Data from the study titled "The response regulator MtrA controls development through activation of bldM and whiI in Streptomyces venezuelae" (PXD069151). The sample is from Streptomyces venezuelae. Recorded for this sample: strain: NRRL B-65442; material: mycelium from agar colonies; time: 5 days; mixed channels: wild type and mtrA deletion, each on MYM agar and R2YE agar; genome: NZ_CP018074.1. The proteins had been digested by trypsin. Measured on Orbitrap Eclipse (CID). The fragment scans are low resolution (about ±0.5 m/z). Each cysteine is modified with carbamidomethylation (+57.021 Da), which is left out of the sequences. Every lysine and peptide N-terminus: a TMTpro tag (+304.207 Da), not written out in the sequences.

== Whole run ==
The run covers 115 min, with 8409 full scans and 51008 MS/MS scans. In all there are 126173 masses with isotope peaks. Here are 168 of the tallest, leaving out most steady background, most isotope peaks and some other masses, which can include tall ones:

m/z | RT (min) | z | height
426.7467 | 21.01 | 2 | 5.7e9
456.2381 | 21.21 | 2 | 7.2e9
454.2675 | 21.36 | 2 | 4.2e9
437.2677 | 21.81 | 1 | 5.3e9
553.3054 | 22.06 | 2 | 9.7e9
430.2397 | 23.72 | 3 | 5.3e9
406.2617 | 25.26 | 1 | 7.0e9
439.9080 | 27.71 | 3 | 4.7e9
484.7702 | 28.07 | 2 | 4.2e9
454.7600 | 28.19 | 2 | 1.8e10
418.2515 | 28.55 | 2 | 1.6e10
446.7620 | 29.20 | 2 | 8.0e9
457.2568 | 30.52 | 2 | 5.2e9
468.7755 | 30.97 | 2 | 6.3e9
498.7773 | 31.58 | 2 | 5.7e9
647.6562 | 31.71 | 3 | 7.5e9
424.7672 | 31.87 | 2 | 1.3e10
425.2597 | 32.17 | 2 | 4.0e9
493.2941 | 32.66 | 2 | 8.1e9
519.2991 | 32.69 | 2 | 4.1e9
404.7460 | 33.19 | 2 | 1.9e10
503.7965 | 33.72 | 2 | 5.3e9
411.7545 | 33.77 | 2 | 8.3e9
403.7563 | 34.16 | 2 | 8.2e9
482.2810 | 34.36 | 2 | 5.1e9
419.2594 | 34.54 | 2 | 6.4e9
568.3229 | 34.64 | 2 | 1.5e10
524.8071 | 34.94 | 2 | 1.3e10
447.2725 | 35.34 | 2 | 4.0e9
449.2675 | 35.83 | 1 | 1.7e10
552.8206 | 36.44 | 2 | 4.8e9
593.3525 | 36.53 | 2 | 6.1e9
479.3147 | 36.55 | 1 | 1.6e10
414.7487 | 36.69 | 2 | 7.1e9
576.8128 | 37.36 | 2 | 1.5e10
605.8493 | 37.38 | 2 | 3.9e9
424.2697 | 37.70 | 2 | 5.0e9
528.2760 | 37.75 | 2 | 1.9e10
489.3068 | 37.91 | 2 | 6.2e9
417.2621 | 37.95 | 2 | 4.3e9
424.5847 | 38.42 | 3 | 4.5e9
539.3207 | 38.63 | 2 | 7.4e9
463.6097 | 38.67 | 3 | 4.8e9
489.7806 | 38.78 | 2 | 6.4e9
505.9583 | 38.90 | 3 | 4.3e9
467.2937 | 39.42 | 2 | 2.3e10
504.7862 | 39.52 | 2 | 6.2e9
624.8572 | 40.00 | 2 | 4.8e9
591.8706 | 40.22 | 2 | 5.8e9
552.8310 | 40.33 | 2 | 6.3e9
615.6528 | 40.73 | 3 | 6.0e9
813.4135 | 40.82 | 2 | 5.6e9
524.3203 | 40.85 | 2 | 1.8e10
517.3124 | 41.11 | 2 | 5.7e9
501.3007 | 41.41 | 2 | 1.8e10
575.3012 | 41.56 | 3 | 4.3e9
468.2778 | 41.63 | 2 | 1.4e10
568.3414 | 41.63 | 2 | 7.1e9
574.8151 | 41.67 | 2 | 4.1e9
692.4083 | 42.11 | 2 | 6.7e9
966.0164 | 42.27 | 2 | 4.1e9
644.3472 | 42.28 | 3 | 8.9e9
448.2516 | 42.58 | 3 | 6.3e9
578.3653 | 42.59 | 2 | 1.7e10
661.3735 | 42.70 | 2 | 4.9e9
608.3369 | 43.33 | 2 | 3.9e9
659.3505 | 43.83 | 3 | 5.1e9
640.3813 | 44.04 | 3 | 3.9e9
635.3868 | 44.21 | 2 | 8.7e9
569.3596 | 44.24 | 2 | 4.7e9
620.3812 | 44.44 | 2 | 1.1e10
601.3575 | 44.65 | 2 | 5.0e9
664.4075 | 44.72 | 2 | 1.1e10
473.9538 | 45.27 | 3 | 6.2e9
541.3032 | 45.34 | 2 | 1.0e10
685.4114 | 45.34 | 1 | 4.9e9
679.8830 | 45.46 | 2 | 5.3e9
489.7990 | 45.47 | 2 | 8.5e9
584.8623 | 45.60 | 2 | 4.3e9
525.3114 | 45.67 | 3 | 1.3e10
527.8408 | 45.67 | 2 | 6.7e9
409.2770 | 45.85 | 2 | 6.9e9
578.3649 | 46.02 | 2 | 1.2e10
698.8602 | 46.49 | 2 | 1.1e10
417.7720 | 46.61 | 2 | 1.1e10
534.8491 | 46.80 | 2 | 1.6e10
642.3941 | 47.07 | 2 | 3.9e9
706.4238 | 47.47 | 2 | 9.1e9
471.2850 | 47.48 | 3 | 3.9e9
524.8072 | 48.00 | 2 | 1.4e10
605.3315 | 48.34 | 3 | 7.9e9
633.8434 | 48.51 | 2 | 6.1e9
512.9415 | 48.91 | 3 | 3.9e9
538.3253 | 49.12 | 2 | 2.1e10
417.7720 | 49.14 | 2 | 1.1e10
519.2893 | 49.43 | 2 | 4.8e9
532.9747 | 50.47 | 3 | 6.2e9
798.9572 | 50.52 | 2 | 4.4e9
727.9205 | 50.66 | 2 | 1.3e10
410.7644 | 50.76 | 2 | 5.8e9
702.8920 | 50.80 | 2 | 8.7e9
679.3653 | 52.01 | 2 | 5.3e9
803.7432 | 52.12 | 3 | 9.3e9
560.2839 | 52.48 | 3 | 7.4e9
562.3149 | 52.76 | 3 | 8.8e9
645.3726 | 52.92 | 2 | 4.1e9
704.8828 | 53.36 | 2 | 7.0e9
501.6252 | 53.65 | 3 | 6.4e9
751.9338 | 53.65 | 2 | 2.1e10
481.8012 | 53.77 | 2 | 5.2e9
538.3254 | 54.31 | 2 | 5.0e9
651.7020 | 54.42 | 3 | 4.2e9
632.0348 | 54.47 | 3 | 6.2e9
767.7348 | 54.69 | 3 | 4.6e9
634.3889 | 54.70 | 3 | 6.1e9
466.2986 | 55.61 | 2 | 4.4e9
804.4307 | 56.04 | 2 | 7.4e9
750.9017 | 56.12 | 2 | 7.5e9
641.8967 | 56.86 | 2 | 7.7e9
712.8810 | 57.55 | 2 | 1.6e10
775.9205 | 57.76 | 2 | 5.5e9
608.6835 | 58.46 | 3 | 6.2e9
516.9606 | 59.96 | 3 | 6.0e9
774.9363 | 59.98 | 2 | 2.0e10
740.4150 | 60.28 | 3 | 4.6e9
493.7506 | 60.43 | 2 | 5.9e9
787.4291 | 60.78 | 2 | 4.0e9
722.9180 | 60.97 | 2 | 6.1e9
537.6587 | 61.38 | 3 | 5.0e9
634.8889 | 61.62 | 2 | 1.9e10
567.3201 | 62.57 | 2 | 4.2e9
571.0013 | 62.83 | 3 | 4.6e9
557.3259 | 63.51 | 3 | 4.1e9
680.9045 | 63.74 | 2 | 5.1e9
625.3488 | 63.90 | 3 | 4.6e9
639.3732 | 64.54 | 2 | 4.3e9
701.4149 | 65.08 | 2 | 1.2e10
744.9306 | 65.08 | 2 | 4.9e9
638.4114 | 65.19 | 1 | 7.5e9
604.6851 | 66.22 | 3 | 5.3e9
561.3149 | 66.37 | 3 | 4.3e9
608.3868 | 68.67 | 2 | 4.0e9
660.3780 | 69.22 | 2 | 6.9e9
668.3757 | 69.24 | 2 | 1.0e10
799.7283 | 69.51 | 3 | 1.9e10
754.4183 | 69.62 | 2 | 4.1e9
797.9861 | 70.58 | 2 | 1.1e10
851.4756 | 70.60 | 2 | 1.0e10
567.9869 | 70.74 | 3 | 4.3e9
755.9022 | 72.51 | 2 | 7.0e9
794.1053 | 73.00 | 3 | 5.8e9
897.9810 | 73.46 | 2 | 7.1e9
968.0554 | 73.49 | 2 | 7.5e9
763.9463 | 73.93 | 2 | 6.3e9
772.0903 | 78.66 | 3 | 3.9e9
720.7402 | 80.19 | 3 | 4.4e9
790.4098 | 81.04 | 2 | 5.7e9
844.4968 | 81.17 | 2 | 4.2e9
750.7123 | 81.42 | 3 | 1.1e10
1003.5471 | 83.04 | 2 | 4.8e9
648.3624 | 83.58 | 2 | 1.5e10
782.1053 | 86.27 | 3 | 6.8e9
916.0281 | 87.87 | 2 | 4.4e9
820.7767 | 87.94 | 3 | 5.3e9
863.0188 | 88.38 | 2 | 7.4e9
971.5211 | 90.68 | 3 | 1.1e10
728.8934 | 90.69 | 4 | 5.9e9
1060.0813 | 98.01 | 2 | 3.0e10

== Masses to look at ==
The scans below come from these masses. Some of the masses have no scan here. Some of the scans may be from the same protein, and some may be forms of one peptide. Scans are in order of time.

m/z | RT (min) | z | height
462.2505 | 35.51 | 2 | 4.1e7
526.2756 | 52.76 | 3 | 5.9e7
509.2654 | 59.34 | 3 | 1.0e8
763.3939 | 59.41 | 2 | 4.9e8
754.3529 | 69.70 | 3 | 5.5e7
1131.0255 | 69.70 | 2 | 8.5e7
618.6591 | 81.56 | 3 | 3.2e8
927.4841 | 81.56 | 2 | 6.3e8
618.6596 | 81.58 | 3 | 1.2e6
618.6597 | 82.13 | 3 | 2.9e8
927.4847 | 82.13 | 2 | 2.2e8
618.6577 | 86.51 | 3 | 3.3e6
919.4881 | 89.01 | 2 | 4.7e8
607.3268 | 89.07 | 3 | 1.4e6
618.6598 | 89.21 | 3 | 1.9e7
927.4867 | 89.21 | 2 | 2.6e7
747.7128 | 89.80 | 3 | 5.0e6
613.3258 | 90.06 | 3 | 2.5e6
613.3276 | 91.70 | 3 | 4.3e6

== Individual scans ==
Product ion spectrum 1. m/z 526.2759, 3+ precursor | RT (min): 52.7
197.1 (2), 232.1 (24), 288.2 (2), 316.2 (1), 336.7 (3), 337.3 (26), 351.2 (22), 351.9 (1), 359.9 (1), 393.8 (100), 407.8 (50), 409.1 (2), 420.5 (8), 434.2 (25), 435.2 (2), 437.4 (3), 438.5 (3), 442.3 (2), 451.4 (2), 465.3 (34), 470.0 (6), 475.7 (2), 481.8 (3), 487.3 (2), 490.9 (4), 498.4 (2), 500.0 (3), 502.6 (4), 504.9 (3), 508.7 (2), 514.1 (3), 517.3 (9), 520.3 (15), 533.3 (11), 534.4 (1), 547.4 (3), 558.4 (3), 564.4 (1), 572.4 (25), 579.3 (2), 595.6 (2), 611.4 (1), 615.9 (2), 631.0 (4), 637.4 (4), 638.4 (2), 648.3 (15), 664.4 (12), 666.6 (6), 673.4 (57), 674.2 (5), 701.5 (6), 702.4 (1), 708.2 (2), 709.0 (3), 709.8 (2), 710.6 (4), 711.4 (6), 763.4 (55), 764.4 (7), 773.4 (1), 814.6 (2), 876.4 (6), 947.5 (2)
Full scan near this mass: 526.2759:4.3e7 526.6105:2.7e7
Interpreted peaks: none
Likeliest peptide: no peptide assigned

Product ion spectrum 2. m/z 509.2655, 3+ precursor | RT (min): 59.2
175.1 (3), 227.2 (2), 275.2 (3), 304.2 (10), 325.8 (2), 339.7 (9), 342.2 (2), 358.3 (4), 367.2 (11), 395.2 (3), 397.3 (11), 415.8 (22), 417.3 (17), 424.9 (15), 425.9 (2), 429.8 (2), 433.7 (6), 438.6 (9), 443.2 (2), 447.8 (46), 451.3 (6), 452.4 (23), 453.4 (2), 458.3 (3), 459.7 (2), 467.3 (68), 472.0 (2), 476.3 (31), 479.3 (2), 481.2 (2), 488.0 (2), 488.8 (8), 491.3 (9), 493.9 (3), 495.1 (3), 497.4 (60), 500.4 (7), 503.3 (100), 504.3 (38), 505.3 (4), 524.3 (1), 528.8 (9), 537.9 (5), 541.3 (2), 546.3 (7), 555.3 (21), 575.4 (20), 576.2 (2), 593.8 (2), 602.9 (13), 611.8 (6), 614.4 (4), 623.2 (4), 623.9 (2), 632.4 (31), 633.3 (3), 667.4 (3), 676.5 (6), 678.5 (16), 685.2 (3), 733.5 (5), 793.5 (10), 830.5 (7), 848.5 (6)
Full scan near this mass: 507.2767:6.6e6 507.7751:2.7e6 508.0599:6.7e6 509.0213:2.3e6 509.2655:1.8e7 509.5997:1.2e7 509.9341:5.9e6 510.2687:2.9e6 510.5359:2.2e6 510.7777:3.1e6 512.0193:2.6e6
Interpreted peaks:
* 467.3 = b6-H2O 2+
* 447.8 = b5 2+
* 504.3 = y4
* 632.4 = y6
* 476.3 = b6 2+
* 452.4 = b1
* 415.8 = y8-H2O 2+
* 555.3 = b8 2+
* 575.4 = y5
* 417.3 = y3
* 678.5 = b3
* 424.9 = y8 2+
* 602.9 = b9-H2O 2+
* 397.3 = b4 2+
* 367.2 = y7 2+
* 793.5 = b4
* 304.2 = y2
* 339.7 = b3 2+
* 528.8 = y10-H2O 2+
* 546.3 = b8-H2O 2+
* 676.5 = b10 2+
* 848.5 = y8
* 733.5 = y7
* 537.9 = y10 2+
* 505.3 = y4 13C
* 614.4 = y6-H2O
* 667.4 = b10-H2O 2+
* 175.1 = y1
* 633.3 = y6 13C
* 453.4 = b1 13C
* 576.2 = y5 13C
Likeliest peptide: FPEDTGASLER, 0.99

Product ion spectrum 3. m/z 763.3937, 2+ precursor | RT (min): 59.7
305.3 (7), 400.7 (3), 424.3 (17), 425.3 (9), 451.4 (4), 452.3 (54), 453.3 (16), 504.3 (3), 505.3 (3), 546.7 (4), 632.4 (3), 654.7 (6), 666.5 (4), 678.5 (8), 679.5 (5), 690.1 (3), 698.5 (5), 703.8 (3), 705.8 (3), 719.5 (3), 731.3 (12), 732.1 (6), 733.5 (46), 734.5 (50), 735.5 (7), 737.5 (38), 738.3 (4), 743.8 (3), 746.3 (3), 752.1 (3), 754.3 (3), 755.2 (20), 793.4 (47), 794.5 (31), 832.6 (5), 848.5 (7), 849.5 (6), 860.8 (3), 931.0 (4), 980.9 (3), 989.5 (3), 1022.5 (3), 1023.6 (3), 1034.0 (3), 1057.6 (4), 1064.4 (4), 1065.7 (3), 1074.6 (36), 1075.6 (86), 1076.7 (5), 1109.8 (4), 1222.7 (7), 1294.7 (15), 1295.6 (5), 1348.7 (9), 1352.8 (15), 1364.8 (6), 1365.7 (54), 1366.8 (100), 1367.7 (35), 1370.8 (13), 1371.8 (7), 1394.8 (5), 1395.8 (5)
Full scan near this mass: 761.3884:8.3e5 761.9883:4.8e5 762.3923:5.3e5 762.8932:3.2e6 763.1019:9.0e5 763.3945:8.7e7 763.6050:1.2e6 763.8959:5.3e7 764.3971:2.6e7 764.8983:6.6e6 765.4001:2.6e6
Same neutral mass as scan 2, at another charge. Shared peaks include scan 2's b1, b3, b4, y4, y6, y7 and y8.
Interpreted peaks:
* 452.3 = b1
* 793.4 = b4
* 733.5 = y7
* 1074.6 = y10
* 794.5 = b4 13C
* 424.3 = a1
* 453.3 = b1 13C
* 678.5 = b3
* 1222.7 = b9
* 848.5 = y8
* 1057.6 = y10-NH3
* 1022.5 = b7
* 504.3 = y4
* 632.4 = y6
Likeliest peptide: FPEDTGASLER, 0.99

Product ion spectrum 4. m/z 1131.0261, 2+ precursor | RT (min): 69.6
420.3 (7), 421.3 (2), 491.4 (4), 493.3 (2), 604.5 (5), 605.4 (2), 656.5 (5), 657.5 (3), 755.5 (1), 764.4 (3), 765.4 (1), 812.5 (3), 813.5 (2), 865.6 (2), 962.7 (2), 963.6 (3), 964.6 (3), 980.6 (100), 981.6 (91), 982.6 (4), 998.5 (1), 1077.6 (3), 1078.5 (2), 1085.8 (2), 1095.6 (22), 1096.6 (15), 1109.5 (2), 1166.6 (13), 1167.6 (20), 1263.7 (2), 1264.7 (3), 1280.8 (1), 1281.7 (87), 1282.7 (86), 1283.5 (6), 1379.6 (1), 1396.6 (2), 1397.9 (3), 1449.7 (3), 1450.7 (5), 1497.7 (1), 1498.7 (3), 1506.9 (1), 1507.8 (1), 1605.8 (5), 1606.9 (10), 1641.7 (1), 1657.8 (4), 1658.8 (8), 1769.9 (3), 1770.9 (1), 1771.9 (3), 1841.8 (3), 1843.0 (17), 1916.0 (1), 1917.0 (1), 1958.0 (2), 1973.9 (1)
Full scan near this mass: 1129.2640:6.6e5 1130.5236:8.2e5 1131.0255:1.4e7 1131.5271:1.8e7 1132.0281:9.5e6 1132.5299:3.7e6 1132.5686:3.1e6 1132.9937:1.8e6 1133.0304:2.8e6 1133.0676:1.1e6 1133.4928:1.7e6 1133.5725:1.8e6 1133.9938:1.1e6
Interpreted peaks:
* 980.6 = y9 or b6
* 1281.7 = y12
* 1282.7 = y12 13C
* 1095.6 = b7 or y10
* 1166.6 = b8 or y11
* 420.3 = b1
* 604.5 = b3
* 656.5 = y5
* 1605.8 = b13
* 491.4 = b2
* 1657.8 = y15
* 1264.7 = y12-NH3
* 764.4 = b4
* 1841.8 = y17
* 963.6 = y9-NH3
* 812.5 = y7
* 1449.7 = b11
* 421.3 = b1 13C
* 493.3 = y4
* 605.4 = b3 13C
* 1506.9 = b12
* 755.5 = y6
* 765.4 = b4 13C
* 1507.8 = b12 13C
* 1916.0 = b15
* 1917.0 = b15 13C
Likeliest peptide: DALCTDDADPAGVYFGNR, 0.99

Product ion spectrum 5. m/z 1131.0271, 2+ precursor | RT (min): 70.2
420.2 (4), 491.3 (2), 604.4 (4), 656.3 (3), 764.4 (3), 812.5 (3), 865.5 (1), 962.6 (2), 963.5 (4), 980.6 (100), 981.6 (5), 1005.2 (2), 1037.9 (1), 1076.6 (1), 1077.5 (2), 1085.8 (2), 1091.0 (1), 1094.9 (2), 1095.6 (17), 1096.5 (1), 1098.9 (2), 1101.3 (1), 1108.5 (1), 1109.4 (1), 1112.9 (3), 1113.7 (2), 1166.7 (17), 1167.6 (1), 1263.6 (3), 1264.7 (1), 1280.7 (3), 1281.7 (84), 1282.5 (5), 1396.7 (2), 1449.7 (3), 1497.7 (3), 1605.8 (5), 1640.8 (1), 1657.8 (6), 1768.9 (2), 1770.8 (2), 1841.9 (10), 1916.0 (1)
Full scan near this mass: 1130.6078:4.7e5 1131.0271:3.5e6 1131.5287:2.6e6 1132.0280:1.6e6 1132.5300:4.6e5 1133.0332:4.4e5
Same precursor as scan 4. The peaks in common include that scan's b11, b13, b15, y5, y7, y12, y15 and y17.
Interpreted peaks:
* 980.6 = y9
* 1281.7 = y12
* 1166.7 = y11 or b8
* 1095.6 = y10 or b7
* 1841.9 = y17
* 1657.8 = y15
* 1282.5 = y12 13C
* 981.6 = y9 13C
* 1605.8 = b13
* 604.4 = b3
* 420.2 = b1
* 1497.7 = y14
* 1449.7 = b11
* 764.4 = b4
* 656.3 = y5
* 812.5 = y7
* 1396.7 = y13
* 1770.8 = y16
* 1768.9 = b14
* 1916.0 = b15
Likeliest peptide: DALCTDDADPAGVYFGNR, 0.99

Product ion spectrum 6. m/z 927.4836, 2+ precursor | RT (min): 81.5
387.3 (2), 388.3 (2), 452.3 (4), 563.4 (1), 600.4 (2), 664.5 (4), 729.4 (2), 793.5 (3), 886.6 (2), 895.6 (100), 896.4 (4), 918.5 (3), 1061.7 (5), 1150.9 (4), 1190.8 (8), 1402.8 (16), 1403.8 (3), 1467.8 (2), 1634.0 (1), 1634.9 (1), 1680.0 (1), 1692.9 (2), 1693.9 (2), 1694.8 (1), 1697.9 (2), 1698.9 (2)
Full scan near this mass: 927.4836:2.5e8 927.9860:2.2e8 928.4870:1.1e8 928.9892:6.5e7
Interpreted peaks:
* 1402.8 = y12
* 1190.8 = y10
* 1061.7 = y9
* 452.3 = b1
* 664.5 = b3
* 793.5 = b4
* 1403.8 = y12 13C
* 918.5 = precursor-H2O 2+
* 1467.8 = b10
* 387.3 = y3
* 1680.0 = b12
Likeliest peptide: M(+15.99)PDEPITFTDLVR, 0.90

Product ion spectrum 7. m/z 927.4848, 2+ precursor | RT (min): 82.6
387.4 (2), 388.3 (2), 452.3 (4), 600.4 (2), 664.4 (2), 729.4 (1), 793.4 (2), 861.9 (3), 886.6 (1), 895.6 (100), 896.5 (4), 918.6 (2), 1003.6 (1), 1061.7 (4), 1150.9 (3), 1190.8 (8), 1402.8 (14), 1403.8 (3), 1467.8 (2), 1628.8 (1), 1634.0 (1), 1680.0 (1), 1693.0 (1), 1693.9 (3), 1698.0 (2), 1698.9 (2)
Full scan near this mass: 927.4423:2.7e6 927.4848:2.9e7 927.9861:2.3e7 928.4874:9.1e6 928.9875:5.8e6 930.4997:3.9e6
Same precursor as scan 6. The peaks in common include that scan's b3, b4, b10, b12, y3, y9, y10 and y12.
Interpreted peaks:
* 1402.8 = y12
* 1190.8 = y10
* 452.3 = b1
* 1061.7 = y9
* 1403.8 = y12 13C
* 664.4 = b3
* 1467.8 = b10
* 918.6 = precursor-H2O 2+
* 793.4 = b4
* 387.4 = y3
* 1680.0 = b12
* 1003.6 = b6
Likeliest peptide: M(+15.99)PDEPITFTDLVR, 0.99

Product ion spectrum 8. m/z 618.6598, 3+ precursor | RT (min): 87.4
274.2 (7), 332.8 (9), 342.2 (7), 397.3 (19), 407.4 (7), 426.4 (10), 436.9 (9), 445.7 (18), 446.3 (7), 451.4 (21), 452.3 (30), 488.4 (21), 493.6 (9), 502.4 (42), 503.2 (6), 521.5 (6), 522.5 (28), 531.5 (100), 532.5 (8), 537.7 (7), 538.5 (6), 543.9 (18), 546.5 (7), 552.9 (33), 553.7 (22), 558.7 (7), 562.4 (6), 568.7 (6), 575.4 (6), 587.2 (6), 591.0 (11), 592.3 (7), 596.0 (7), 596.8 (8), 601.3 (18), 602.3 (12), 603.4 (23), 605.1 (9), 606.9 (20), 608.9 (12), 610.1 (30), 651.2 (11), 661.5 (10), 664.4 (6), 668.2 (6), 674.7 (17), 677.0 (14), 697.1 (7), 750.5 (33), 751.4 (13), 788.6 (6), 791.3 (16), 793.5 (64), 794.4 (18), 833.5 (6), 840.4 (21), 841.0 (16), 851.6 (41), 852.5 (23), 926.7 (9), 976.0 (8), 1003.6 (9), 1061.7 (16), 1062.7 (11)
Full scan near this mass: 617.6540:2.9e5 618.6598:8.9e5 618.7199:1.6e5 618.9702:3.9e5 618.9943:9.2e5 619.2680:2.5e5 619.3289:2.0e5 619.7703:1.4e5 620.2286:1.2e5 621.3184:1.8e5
The same neutral mass as scan 7, in a different charge state, but 5 min later. Recurring here: scan 7's b1, b3, b4, b6 and y9.
Interpreted peaks:
* 531.5 = y9 2+
* 793.5 = b4
* 502.4 = y4
* 851.6 = y7
* 750.5 = y6
* 552.9 = b7 2+
* 452.3 = b1
* 603.4 = y5
* 852.5 = y7 13C
* 840.4 = b12 2+
* 794.4 = b4 13C
* 543.9 = b7-H2O 2+
* 1061.7 = y9
* 791.3 = b11 2+
* 677.0 = b9 2+
* 751.4 = y6 13C
* 1062.7 = y9 13C
* 426.4 = y7 2+
* 1003.6 = b6
* 596.0 = y10 2+
* 274.2 = y2
* 521.5 = a2
* 833.5 = y7-H2O
* 503.2 = y4 13C
* 664.4 = b3
Likeliest peptide: M(+15.99)PDEPITFTDLVR, 0.99

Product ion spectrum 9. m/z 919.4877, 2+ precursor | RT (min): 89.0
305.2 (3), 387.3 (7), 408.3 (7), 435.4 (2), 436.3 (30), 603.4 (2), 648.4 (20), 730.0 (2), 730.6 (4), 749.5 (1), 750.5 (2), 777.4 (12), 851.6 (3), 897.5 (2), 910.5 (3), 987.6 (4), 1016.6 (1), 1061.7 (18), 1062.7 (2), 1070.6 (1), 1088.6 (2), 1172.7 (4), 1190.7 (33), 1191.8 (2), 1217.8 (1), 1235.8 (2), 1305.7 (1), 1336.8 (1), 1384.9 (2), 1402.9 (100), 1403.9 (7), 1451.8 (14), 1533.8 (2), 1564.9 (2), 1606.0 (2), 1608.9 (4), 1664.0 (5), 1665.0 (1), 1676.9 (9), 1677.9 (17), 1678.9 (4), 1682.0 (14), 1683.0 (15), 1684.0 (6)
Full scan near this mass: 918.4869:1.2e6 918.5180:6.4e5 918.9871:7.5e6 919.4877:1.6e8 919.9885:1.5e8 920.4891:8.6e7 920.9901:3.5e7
Relative to scan 6, the neutral mass is about 15.99 Da lighter. The peaks in common include that scan's y3, y9, y10 and y12. Moved by the same mass: scan 6's b1 to 436.3, b3 to 648.4, b4 to 777.4, b10 to 1451.8, b12 to 1664.0.
Interpreted peaks:
* 1402.9 = y12
* 1190.7 = y10
* 436.3 = b1
* 648.4 = b3
* 1061.7 = y9
* 1451.8 = b10
* 777.4 = b4
* 387.3 = y3
* 1403.9 = y12 13C
* 408.3 = a1
* 1664.0 = b12
* 987.6 = b6
* 1172.7 = y10-H2O
* 910.5 = precursor-H2O 2+
* 851.6 = y7
* 1191.8 = y10 13C
* 1235.8 = b8
* 1088.6 = b7
* 1062.7 = y9 13C
* 603.4 = y5
* 1564.9 = b11
* 1665.0 = b12 13C
* 1217.8 = b8-H2O
* 1070.6 = b7-H2O
* 1336.8 = b9
Likeliest peptide: MPDEPITFTDLVR, 0.99

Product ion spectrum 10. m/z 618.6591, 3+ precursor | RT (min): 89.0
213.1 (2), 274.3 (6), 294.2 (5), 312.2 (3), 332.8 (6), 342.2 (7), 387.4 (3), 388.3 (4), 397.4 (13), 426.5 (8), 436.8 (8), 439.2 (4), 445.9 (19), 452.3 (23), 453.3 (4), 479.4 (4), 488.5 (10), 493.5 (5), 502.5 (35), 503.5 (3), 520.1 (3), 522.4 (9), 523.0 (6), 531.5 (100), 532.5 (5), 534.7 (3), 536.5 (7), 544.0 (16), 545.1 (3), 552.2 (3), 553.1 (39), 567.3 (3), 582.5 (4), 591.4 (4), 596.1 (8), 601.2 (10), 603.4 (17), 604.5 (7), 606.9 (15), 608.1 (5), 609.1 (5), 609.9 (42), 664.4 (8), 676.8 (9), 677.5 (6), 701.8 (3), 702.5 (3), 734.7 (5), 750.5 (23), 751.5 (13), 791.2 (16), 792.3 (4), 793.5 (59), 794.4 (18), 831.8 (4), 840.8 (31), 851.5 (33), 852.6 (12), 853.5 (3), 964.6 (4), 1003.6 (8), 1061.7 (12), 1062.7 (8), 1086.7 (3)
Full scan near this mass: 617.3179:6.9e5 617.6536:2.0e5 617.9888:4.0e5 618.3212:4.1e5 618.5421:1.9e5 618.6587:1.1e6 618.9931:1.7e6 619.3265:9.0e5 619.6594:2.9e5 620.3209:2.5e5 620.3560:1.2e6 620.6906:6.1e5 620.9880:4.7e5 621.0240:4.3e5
Same neutral mass as scan 7, in a different charge state, but 6 min later. Recurring here: scan 7's b1, b3, b4, b6, y3 and y9.
Interpreted peaks:
* 531.5 = y9 2+
* 793.5 = b4
* 553.1 = b7 2+
* 502.5 = y4 or b6 2+
* 851.5 = y7
* 840.8 = b12 2+
* 750.5 = y6
* 452.3 = b1
* 445.9 = b5 2+
* 794.4 = b4 13C
* 603.4 = y5
* 544.0 = b7-H2O 2+
* 791.2 = b11 2+
* 397.4 = b4 2+
* 751.5 = y6 13C
* 852.6 = y7 13C
* 1061.7 = y9
* 522.4 = y9-H2O 2+
* 676.8 = b9 2+
* 426.5 = y7 2+
* 1062.7 = y9 13C
* 664.4 = b3
* 1003.6 = b6
* 596.1 = y10 2+
* 604.5 = y5 13C
* 274.3 = y2
* 453.3 = b1 13C
* 964.6 = y8
* 387.4 = y3
Likeliest peptide: M(+15.99)PDEPITFTDLVR, 0.99

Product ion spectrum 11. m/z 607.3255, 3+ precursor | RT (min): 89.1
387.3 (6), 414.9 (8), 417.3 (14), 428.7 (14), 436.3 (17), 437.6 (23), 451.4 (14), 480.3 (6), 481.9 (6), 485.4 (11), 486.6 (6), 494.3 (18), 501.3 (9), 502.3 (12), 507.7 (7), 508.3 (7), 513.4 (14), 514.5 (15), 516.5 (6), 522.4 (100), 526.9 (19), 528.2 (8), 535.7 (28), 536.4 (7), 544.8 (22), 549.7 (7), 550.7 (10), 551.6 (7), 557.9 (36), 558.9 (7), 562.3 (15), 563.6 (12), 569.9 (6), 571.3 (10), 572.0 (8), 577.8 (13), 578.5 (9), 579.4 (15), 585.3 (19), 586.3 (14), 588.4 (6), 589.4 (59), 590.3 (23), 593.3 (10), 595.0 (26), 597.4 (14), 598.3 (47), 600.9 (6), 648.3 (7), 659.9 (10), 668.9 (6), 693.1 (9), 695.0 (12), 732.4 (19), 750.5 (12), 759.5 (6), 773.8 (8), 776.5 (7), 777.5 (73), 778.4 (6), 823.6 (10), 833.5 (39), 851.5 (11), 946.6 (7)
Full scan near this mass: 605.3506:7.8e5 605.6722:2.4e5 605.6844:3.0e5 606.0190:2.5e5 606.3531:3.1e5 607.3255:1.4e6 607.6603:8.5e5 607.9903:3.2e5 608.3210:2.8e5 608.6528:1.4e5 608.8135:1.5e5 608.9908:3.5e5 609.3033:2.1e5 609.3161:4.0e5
Interpreted peaks: none
Likeliest peptide: unidentified

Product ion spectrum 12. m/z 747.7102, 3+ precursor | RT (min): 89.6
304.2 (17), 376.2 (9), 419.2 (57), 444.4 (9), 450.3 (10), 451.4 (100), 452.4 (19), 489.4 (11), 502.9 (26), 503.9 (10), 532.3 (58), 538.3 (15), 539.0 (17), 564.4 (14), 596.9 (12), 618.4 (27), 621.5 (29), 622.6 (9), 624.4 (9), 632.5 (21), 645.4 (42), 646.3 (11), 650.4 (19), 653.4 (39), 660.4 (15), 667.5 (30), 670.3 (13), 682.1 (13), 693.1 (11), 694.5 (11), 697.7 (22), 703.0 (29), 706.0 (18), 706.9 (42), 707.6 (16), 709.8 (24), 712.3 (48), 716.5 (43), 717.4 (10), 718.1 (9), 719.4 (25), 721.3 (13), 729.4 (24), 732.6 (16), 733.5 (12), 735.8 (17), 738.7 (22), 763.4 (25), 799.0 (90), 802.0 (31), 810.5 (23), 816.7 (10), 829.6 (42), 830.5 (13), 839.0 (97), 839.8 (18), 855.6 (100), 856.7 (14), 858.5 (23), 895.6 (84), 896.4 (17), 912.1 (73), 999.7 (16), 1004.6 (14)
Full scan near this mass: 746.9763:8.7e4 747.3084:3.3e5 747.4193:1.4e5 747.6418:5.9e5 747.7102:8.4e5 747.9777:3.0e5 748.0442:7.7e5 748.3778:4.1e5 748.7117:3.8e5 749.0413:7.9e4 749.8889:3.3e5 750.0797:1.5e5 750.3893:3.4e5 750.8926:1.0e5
Interpreted peaks: none
Likeliest peptide: not identified

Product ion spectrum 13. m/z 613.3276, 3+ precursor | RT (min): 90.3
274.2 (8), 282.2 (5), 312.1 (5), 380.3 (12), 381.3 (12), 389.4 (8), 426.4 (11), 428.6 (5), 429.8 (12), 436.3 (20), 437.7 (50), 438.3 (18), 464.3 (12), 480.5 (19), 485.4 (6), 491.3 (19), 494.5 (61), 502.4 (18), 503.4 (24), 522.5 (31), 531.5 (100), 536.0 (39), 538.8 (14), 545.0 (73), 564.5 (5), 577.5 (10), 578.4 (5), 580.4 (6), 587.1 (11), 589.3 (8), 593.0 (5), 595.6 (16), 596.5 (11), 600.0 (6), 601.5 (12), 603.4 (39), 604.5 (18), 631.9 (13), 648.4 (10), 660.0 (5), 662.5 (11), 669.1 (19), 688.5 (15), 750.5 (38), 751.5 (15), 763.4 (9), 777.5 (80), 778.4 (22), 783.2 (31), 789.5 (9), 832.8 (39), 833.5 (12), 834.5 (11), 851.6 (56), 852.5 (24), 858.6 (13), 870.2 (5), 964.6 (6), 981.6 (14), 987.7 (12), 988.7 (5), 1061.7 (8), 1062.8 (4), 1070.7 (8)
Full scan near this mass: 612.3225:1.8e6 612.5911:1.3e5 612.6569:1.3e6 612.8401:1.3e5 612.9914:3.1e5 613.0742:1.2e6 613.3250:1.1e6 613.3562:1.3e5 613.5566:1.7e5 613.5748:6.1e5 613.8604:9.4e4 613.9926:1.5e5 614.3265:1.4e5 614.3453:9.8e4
The same neutral mass as scan 9, in a different charge state. Shared peaks include scan 9's b1, b3, b4, b6, y5, y7 and y9.
Interpreted peaks:
* 531.5 = y9 2+
* 777.5 = b4
* 545.0 = b7 2+
* 494.5 = b6 2+
* 851.6 = y7
* 832.8 = b12 2+
* 536.0 = b7-H2O 2+
* 603.4 = y5
* 750.5 = y6
* 783.2 = b11 2+
* 852.5 = y7 13C
* 778.4 = b4 13C
* 436.3 = b1
* 669.1 = b9 2+
* 604.5 = y5 13C
* 502.4 = y4
* 751.5 = y6 13C
* 987.7 = b6
* 587.1 = y10-H2O 2+
* 426.4 = y7 2+
* 648.4 = b3
* 1061.7 = y9
* 274.2 = y2
* 1070.7 = b7-H2O
* 964.6 = y8
* 988.7 = b6 13C
* 660.0 = b9-H2O 2+
* 1062.8 = y9 13C
Likeliest peptide: MPDEPITFTDLVR, 0.99

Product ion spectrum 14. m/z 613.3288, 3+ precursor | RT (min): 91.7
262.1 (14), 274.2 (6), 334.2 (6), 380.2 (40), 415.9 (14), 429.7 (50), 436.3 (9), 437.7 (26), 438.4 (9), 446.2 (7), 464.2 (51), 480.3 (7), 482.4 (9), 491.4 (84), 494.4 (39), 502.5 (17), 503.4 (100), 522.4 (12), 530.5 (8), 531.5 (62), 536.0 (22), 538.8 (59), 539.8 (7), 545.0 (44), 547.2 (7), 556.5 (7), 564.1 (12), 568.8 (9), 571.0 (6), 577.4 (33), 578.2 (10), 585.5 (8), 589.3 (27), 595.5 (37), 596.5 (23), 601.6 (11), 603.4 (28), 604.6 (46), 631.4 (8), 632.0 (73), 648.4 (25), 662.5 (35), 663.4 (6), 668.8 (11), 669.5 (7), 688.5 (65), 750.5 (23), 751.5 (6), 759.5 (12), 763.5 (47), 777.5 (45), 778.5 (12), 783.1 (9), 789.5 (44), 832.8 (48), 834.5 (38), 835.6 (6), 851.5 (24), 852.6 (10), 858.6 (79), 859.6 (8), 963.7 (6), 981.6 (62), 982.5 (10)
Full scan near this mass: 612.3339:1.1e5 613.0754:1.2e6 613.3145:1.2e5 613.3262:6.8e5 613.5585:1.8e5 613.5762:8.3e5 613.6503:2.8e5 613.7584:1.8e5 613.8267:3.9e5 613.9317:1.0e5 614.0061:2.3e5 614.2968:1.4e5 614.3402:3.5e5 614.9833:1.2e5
The same precursor as scan 13. Shared peaks include that scan's b11 2+, b12 2+, y2, y4, y5, y6, y7 and y9 2+.
Interpreted peaks:
* 531.5 = y9 2+
* 832.8 = b12 2+
* 777.5 = b4
* 545.0 = b7 2+
* 494.4 = b6 2+
* 603.4 = y5
* 648.4 = b3
* 851.5 = y7
* 750.5 = y6
* 536.0 = b7-H2O 2+
* 502.5 = y4
* 759.5 = b4-H2O
* 778.5 = b4 13C
* 668.8 = b9 2+
* 852.6 = y7 13C
* 436.3 = b1
* 783.1 = b11 2+
* 751.5 = y6 13C
* 274.2 = y2
Likeliest peptide: MPDEPITFTDLVR, 0.99

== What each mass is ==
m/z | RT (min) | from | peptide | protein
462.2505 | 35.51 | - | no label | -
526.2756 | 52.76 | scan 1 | no label | -
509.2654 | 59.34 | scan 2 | FPEDTGASLER | Glycosyl hydrolase (A0A5P2B1J3)
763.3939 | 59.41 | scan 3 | FPEDTGASLER | Glycosyl hydrolase (A0A5P2B1J3)
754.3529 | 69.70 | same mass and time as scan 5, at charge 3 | DALCTDDADPAGVYFGNR | Glycosyl hydrolase (A0A5P2B1J3)
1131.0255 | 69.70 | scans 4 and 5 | DALCTDDADPAGVYFGNR | Glycosyl hydrolase (A0A5P2B1J3)
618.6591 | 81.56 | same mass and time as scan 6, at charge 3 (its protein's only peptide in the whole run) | M(+15.99)PDEPITFTDLVR | gltX (rests on one peptide)
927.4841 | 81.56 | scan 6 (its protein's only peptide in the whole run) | M(+15.99)PDEPITFTDLVR | gltX (rests on one peptide)
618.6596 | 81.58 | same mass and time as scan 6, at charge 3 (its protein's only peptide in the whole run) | M(+15.99)PDEPITFTDLVR | gltX (rests on one peptide)
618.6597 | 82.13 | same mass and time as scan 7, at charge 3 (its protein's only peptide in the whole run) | M(+15.99)PDEPITFTDLVR | gltX (rests on one peptide)
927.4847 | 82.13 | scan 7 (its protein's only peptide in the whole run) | M(+15.99)PDEPITFTDLVR | gltX (rests on one peptide)
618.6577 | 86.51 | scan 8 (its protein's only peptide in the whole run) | M(+15.99)PDEPITFTDLVR | gltX (rests on one peptide)
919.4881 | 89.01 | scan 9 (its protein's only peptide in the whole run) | MPDEPITFTDLVR | gltX (rests on one peptide)
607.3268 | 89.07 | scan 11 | no label | -
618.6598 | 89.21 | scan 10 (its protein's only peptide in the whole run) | M(+15.99)PDEPITFTDLVR | gltX (rests on one peptide)
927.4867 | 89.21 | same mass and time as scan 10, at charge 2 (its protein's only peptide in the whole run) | M(+15.99)PDEPITFTDLVR | gltX (rests on one peptide)
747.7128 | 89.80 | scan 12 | no label | -
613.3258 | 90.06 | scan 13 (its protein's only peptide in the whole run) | MPDEPITFTDLVR | gltX (rests on one peptide)
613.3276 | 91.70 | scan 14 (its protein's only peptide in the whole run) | MPDEPITFTDLVR | gltX (rests on one peptide)

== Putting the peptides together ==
- Scans 2, 3, 4 and 5: 2 peptides of Glycosyl hydrolase (DEJ46_34630, A0A5P2B1J3). These scans cover residues 83-93 and 311-328 of its 360 residues.